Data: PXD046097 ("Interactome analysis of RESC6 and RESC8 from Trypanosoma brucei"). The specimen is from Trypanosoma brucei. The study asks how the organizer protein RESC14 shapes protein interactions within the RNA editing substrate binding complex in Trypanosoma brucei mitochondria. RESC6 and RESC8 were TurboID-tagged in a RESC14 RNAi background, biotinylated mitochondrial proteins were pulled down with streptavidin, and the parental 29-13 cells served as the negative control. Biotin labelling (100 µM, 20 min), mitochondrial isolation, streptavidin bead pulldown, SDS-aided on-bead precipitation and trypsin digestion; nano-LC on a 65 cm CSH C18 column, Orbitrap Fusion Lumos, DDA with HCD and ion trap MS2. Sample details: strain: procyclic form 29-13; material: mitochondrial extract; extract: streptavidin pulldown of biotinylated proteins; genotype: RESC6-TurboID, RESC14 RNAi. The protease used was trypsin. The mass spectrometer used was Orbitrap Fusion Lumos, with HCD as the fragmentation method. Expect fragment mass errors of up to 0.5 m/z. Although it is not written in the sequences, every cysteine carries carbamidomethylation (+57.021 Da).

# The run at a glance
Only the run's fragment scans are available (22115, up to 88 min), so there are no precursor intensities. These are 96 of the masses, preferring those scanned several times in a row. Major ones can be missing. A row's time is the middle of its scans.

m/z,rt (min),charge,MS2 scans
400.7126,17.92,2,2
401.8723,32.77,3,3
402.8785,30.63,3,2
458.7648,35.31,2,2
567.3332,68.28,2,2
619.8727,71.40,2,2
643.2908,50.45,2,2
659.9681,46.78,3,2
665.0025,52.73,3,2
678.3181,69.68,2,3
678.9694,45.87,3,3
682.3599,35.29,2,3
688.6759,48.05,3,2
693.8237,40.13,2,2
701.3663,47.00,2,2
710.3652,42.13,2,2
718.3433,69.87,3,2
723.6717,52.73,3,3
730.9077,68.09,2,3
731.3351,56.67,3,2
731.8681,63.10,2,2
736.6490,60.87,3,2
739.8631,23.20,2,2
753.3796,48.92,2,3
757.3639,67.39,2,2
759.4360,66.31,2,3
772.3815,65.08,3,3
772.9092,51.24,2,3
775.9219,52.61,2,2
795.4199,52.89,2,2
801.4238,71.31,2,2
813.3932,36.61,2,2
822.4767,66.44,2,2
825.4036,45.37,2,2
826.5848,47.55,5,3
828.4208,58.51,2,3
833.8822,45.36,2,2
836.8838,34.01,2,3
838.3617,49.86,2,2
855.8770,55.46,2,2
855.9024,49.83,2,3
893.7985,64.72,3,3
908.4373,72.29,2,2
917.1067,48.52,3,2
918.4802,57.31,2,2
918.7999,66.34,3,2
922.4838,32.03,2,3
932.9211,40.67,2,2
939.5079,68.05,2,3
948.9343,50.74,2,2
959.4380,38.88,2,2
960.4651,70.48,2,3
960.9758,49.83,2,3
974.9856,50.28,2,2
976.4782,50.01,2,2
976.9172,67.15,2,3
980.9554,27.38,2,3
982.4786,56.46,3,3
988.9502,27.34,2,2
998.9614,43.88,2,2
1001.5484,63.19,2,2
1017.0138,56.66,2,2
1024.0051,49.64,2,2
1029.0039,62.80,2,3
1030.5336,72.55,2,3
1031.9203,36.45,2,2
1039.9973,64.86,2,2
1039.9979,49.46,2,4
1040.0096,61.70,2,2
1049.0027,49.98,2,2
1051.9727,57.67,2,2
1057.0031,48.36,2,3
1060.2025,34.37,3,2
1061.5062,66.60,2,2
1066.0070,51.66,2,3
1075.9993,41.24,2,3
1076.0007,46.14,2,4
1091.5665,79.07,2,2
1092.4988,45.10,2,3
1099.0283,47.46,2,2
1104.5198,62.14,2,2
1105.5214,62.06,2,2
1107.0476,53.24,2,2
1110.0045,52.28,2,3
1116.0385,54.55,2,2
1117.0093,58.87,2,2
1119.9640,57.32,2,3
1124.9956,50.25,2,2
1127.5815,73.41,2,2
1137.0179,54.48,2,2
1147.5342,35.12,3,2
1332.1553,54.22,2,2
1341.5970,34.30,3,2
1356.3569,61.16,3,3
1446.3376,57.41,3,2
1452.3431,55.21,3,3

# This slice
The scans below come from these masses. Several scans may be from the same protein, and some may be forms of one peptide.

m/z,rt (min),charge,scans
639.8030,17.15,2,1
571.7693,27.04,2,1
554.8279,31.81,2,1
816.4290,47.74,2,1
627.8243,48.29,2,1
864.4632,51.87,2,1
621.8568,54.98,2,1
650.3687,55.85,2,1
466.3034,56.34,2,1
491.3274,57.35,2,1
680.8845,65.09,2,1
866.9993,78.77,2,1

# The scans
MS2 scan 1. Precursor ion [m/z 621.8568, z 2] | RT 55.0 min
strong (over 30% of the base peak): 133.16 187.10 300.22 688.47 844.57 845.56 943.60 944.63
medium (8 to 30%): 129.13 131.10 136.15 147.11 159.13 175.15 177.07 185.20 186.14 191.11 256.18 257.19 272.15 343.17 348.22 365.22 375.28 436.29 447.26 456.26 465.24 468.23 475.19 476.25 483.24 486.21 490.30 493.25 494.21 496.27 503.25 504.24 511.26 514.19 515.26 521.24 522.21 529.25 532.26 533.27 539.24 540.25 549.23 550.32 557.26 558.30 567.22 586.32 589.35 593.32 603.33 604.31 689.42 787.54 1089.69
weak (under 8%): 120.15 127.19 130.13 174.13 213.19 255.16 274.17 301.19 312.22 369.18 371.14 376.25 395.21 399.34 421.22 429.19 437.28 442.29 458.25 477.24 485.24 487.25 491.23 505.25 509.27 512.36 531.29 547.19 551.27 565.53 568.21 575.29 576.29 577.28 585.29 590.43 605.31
Identified fragments: y1 +R = 175.15, y2 +V = 274.17, y3 +T = 375.28, y4 +D = 490.30, y5 +V = 589.35, y6 +V = 688.47, y7 +V = 787.54, y8 +G = 844.57, y9 +V = 943.60, b2 +DA = 187.10, b3 +I = 300.22, b4 +V = 399.34, b5 +G = 456.26, y2-H2O = 256.18, y2-NH3 = 257.19, a2 = 159.13, a3 = 272.15, y3+i = 376.25, y5+i = 590.43, y6+i = 689.42, y8+i = 845.56, y9+i = 944.63
Ranking:
- DAIVGVVVDTVR: 99%

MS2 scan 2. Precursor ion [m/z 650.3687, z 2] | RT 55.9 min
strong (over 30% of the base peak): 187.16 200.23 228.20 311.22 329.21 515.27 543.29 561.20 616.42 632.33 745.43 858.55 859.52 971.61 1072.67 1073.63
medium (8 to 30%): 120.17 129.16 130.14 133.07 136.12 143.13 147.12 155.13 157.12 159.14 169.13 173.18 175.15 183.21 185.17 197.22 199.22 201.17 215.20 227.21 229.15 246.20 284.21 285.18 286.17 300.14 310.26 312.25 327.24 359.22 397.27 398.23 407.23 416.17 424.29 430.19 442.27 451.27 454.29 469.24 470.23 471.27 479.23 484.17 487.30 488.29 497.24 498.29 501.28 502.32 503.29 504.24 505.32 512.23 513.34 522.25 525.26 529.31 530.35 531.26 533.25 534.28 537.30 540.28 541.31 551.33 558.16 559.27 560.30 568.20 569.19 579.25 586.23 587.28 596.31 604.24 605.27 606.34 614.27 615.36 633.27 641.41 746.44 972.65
Identified fragments: y1 +R = 175.15, y2 +A = 246.20, y3 +L = 359.22, y4 +E = 488.29, y5 +Q = 616.42, y6 +E = 745.43, y7 +L = 858.55, y8 +L = 971.61, y9 +T = 1072.67, b2 +NL = 228.20, b3 +T = 329.21, b4 +L = 442.27, y1-H2O = 157.12, y4-NH3 = 471.27, b3-H2O = 311.22, b4-H2O = 424.29, a2 = 200.23, prec-H2O(2+) = 641.41, y6+i = 746.44, y7+i = 859.52, y8+i = 972.65, y9+i = 1073.63
Ranking:
- NLTLLEQELAR: 99%

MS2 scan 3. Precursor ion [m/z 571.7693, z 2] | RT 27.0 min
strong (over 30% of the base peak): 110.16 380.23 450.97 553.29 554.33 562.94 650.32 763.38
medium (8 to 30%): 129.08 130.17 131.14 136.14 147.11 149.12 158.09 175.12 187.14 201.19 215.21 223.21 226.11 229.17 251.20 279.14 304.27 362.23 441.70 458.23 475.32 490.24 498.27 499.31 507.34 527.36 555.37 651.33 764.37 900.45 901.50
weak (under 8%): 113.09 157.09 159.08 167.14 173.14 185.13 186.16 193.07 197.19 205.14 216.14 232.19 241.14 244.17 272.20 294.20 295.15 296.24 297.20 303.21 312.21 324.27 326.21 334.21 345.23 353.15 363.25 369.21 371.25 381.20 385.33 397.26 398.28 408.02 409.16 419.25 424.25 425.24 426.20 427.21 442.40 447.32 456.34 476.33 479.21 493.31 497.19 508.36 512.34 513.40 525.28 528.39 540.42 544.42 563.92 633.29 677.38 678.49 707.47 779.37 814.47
Identified fragments: y1 +R = 175.12, y2 +E = 304.27, y4 +GE = 490.24, y5 +C = 650.32, y6 +L = 763.38, y7 +H = 900.45, y7(2+) = 450.97, y8(2+) +I = 507.34, b3 +EIH = 380.23, b4 +L = 493.31, y1-NH3 = 158.09, y5-NH3 = 633.29, b3-H2O = 362.23, b4-H2O = 475.32, a2 = 215.21, prec-H2O(2+) = 562.94, immonium H = 110.16, b3+i = 381.20, y5+i = 651.33, y6+i = 764.37, y7+i = 901.50
Ranking:
- EIHLCGEER: 99%

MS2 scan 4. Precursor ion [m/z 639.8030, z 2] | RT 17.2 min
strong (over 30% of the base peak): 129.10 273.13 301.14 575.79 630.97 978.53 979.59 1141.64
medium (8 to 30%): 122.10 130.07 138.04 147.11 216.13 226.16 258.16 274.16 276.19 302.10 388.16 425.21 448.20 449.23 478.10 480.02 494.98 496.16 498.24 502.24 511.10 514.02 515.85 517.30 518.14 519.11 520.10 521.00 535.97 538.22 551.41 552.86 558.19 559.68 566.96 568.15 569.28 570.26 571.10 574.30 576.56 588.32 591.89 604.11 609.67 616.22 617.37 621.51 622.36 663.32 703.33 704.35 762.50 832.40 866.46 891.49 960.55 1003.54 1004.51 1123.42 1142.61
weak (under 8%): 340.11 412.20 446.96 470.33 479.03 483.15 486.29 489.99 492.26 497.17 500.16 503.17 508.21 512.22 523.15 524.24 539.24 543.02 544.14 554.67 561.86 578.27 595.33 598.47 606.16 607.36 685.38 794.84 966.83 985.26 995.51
Identified fragments: y1 +K = 147.11, y2 +E = 276.19, y4 +GD = 448.20, y6 +SK = 663.32, y7 +V = 762.50, y8 +E = 891.49, y9 +S = 978.53, y9(2+) = 489.99, y10 +Y = 1141.64, b2 +HY = 301.14, b3 +S = 388.16, b4 +E = 517.30, b5 +V = 616.22, b6 +S = 703.33, b9 +KGD = 1003.54, y1-H2O = 129.10, y2-H2O = 258.16, b4-NH3 = 500.16, b6-H2O = 685.38, a2 = 273.13, a5 = 588.32, prec-H2O(2+) = 630.97, y4+i = 449.23, b5+i = 617.37, b6+i = 704.35, y9+i = 979.59, b9+i = 1004.51, y10+i = 1142.61
Ranking:
- HYSEVSKGDEK: 99%

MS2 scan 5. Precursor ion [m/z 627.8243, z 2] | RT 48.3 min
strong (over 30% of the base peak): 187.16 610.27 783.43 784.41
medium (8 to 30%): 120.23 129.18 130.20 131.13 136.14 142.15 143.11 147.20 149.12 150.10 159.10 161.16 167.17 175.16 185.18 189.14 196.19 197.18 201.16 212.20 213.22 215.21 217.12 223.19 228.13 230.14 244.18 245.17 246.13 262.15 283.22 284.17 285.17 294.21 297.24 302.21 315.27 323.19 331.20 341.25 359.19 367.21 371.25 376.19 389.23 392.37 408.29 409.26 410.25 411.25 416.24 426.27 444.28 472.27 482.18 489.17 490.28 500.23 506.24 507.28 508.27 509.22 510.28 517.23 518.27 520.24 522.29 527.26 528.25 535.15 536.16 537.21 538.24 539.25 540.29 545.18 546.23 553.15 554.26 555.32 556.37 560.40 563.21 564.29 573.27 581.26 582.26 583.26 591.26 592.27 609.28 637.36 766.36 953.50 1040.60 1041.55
Identified fragments: y1 +K = 147.20, y2 +D = 262.15, y3 +N = 376.19, y4 +Y = 539.25, y6 +PF = 783.43, y6(2+) = 392.37, y8 +GI = 953.50, y9 +S = 1040.60, b2 +IT = 215.21, b3 +S = 302.21, b4 +G = 359.19, b5 +I = 472.27, y1-H2O = 129.18, y2-H2O = 244.18, y2-NH3 = 245.17, y4-NH3 = 522.29, y6-NH3 = 766.36, b3-H2O = 284.17, b4-H2O = 341.25, a2 = 187.16, a4 = 331.20, immonium F = 120.23, immonium Y = 136.14, y4+i = 540.29, y6+i = 784.41, y9+i = 1041.55
Ranking:
- ITSGIPFYNDK: 99%

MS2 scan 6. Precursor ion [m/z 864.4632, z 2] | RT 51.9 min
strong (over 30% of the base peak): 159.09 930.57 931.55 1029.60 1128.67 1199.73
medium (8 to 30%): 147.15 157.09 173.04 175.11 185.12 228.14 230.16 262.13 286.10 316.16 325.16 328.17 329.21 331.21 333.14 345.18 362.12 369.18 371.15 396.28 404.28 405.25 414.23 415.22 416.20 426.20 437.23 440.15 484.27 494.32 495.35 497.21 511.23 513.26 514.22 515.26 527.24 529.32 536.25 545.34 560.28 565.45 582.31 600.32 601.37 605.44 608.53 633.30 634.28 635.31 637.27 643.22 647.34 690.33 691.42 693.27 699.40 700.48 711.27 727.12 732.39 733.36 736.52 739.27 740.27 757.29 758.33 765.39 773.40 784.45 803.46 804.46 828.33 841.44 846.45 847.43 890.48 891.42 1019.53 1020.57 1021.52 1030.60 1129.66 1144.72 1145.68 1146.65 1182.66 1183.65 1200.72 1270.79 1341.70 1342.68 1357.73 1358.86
Identified fragments: y1 +K = 147.15, y4 +VTF = 494.32, y8 = 930.57, y9 +V = 1029.60, y10 +V = 1128.67, y11 +A = 1199.73, y12 +A = 1270.79, y13 +S = 1357.73, b2 +AL = 185.12, b3 +W = 371.15, b5 +SA = 529.32, b6 +A = 600.32, b7 +V = 699.40, y11-NH3 = 1182.66, b5-H2O = 511.23, b6-H2O = 582.31, a2 = 157.09, immonium W = 159.09, y8+i = 931.55, y9+i = 1030.60, y10+i = 1129.66, y11+i = 1200.72, y13+i = 1358.86
Ranking:
- ALWSAAVVPSHDVTFK: 99%

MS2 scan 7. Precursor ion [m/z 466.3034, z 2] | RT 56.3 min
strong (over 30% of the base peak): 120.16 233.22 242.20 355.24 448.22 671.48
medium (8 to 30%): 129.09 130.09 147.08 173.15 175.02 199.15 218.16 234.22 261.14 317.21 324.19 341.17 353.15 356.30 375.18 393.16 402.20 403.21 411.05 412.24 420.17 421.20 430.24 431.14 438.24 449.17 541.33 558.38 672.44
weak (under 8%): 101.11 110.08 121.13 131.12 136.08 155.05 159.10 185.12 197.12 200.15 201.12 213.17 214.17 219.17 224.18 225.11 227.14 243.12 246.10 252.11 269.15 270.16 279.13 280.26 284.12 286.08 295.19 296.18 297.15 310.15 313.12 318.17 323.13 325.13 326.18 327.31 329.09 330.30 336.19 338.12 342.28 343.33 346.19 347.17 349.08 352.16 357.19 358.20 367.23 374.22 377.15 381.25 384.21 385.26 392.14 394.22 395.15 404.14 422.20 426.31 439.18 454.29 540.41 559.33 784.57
Identified fragments: y1 +K = 147.08, y2 +A = 218.16, y3 +V = 317.21, y4 +L = 430.24, y5 +Q = 558.38, y6 +I = 671.48, y7 +L = 784.57, b2 +FL = 261.14, b3 +I = 374.22, y1-H2O = 129.09, y5-NH3 = 541.33, a2 = 233.22, a3 = 346.19, y5+i = 559.33, y6+i = 672.44
Ranking:
- FLIQLVAK: 99%

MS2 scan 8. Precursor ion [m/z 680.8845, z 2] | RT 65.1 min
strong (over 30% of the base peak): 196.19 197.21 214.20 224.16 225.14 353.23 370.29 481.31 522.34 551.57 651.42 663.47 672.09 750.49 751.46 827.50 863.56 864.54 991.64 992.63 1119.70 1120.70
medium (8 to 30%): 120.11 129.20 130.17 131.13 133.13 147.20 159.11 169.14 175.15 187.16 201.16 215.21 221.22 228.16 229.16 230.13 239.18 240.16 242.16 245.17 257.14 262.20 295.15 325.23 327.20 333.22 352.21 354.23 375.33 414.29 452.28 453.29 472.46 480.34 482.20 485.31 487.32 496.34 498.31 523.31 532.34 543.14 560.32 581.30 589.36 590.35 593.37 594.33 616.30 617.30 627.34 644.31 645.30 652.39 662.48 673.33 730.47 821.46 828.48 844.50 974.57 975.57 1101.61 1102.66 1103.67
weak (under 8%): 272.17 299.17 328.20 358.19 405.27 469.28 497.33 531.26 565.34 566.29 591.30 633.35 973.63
Identified fragments: y1 +R = 175.15, y2 +S = 262.20, y3 +L = 375.33, y4 +F = 522.34, y5 +E = 651.42, y6 +V = 750.49, y7 +L = 863.56, y8 +Q = 991.64, y8(2+) = 496.34, y9 +Q = 1119.70, b2 +QI = 242.16, b3 +Q = 370.29, b4 +Q = 498.31, y2-NH3 = 245.17, y3-NH3 = 358.19, y5-H2O = 633.35, y8-H2O = 973.63, y8-NH3 = 974.57, y9-NH3 = 1102.66, b2-H2O = 224.16, b3-H2O = 352.21, b3-NH3 = 353.23, b4-H2O = 480.34, b4-NH3 = 481.31, b5-H2O = 593.37, b7-H2O = 821.46, a2 = 214.20, prec-H2O(2+) = 672.09, immonium F = 120.11, b3-NH3+i = 354.23, b4-NH3+i = 482.20, y4+i = 523.31, y5+i = 652.39, y6+i = 751.46, y7+i = 864.54, y8-NH3+i = 975.57, y8+i = 992.63, y9-NH3+i = 1103.67, y9+i = 1120.70
Ranking:
- QIQQLVEFLSR: 99%

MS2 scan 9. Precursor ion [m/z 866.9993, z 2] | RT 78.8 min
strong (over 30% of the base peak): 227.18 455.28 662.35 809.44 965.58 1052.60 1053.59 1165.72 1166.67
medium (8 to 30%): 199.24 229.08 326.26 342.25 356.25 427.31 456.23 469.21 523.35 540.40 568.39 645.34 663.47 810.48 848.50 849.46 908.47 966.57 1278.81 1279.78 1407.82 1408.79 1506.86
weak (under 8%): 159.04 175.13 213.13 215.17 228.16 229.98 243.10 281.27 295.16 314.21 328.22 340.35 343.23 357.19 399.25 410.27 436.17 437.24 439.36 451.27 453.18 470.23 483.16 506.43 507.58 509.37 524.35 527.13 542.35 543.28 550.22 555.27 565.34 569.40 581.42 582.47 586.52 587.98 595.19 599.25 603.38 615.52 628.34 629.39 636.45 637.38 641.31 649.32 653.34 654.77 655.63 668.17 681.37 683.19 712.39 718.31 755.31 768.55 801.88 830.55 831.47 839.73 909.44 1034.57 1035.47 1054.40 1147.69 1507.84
Identified fragments: y1 +R = 175.13, y5 = 565.34, y6 +P = 662.35, y7 +F = 809.44, y8 +V = 908.47, y9 +G = 965.58, y10 +S = 1052.60, y11 +L = 1165.72, y12 +I = 1278.81, y13 +E = 1407.82, y14 +V = 1506.86, b2 +LL = 227.18, b3 +V = 326.26, b4 +E = 455.28, b5 +I = 568.39, b7 +LS = 768.55, y6-NH3 = 645.34, y10-H2O = 1034.57, y11-H2O = 1147.69, a2 = 199.24, a4 = 427.31, a5 = 540.40, b4+i = 456.23, b5+i = 569.40, y8+i = 909.44, y9+i = 966.57, y10+i = 1053.59, y11+i = 1166.67, y12+i = 1279.78, y13+i = 1408.79, y14+i = 1507.84
Ranking:
- LLVEILSGVFPTTTSR: 99%

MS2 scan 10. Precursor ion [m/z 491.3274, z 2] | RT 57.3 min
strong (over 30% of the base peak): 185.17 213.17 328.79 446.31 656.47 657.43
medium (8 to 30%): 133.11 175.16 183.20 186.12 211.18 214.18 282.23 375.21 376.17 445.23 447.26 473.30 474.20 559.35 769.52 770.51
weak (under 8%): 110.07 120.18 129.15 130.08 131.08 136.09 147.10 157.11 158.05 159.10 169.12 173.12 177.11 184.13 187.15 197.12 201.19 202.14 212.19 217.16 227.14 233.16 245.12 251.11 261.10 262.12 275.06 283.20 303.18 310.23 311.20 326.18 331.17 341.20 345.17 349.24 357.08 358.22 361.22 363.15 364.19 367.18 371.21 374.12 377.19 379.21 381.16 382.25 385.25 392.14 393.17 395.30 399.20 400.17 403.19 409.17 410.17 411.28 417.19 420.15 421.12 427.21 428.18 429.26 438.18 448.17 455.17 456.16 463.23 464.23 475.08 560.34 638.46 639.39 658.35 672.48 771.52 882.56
Identified fragments: y1 +R = 175.16, y2 +S = 262.12, y3 +L = 375.21, y4 +A = 446.31, y5 +I = 559.35, y6 +P = 656.47, y6(2+) = 328.79, y7 +L = 769.52, y8 +L = 882.56, b2 +VL = 213.17, b3 +L = 326.18, y1-H2O = 157.11, y2-NH3 = 245.12, y3-NH3 = 358.22, y4-NH3 = 429.26, y6-H2O = 638.46, y6-NH3 = 639.39, a2 = 185.17, y4+i = 447.26, y5+i = 560.34, y6+i = 657.43, y7+i = 770.51
Ranking:
- VLLPIALSR: 99%

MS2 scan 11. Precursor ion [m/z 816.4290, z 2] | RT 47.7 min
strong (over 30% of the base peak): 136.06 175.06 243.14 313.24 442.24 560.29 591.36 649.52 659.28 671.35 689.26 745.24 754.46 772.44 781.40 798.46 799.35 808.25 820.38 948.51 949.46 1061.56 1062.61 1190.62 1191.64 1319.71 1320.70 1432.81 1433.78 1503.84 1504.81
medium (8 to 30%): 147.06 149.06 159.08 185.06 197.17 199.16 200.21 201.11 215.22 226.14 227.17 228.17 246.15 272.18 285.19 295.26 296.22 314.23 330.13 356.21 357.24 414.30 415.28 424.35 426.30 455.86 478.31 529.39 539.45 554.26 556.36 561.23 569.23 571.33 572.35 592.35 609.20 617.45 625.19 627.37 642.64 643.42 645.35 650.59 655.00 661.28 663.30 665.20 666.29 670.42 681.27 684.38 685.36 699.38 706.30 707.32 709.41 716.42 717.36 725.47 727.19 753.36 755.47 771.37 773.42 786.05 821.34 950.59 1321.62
Identified fragments: y1 +R = 175.06, y4 +TAM = 478.31, y5 +L = 591.36, y6 +D = 706.30, y7 +N = 820.38, y8 +Q = 948.51, y9 +L = 1061.56, y10 +E = 1190.62, y11 +E = 1319.71, y12 +I = 1432.81, y13 +A = 1503.84, b2 +KA = 200.21, b3 +I = 313.24, b4 +E = 442.24, b5 +E = 571.33, b6 +L = 684.38, b3-H2O = 295.26, b4-H2O = 424.35, b5-NH3 = 554.26, a3 = 285.19, a4 = 414.30, prec-NH3(2+) = 808.25, y7+i = 821.34, y8+i = 949.46, y9+i = 1062.61, y10+i = 1191.64, y11+i = 1320.70, y12+i = 1433.78, y13+i = 1504.81
Ranking:
- KAIEELQNDLTAMR: 99%

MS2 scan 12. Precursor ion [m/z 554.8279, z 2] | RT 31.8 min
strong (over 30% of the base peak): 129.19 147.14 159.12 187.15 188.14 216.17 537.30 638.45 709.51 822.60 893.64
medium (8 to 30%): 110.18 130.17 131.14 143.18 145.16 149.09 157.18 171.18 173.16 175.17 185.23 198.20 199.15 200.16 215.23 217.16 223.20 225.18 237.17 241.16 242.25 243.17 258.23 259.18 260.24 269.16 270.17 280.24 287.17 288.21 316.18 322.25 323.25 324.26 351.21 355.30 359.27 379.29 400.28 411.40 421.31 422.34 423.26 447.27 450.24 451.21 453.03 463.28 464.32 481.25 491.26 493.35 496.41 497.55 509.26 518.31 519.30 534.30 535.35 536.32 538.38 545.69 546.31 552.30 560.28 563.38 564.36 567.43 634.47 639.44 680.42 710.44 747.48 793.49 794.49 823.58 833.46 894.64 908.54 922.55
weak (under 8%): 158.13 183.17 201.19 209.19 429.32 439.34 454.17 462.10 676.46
Identified fragments: y1 +K = 147.14, y2 +I = 260.24, y3 +V = 359.27, y4 +H = 496.41, y5 +A = 567.43, y6 +A = 638.45, y7 +A = 709.51, y8 +L = 822.60, y9 +A = 893.64, b2 +NT = 216.17, b3 +A = 287.17, b4 +L = 400.28, y1-H2O = 129.19, b2-H2O = 198.20, b3-H2O = 269.16, a2 = 188.14, immonium H = 110.18, y6+i = 639.44, y7+i = 710.44, y8+i = 823.58, y9+i = 894.64
Ranking:
- NTALAAAHVIK: 99%

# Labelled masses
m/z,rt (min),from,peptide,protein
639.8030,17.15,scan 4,HYSEVSKGDEK,Tb07.26A24.930
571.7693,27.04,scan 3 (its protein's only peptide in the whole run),EIHLCGEER,Tb04.29M18.630 (rests on one peptide)
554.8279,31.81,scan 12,NTALAAAHVIK,Tb05.27M3.474
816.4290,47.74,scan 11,KAIEELQNDLTAMR,Succinate dehydrogenase subunit (Q584Q7)
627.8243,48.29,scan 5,ITSGIPFYNDK,Tb05.27M3.474
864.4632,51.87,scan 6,ALWSAAVVPSHDVTFK,Tb05.27M3.474
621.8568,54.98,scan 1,DAIVGVVVDTVR,Tb05.27M3.474
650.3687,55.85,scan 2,NLTLLEQELAR,TOP2
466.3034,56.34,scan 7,FLIQLVAK,Tb05.27M3.474
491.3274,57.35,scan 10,VLLPIALSR,Tb05.27M3.474
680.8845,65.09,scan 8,QIQQLVEFLSR,Tb05.27M3.474
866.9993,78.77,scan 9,LLVEILSGVFPTTTSR,Tb05.27M3.474

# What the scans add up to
- Scans 1, 5, 6, 7, 8, 9, 10 and 12: 8 peptides of Uncharacterized protein (Tb05.27M3.474, Q57Z60). These scans cover residues 484-495, 657-667, 1245-1255, 1594-1601, 2819-2834, 3579-3594, 4274-4282 and 4334-4344 of its 4692 residues.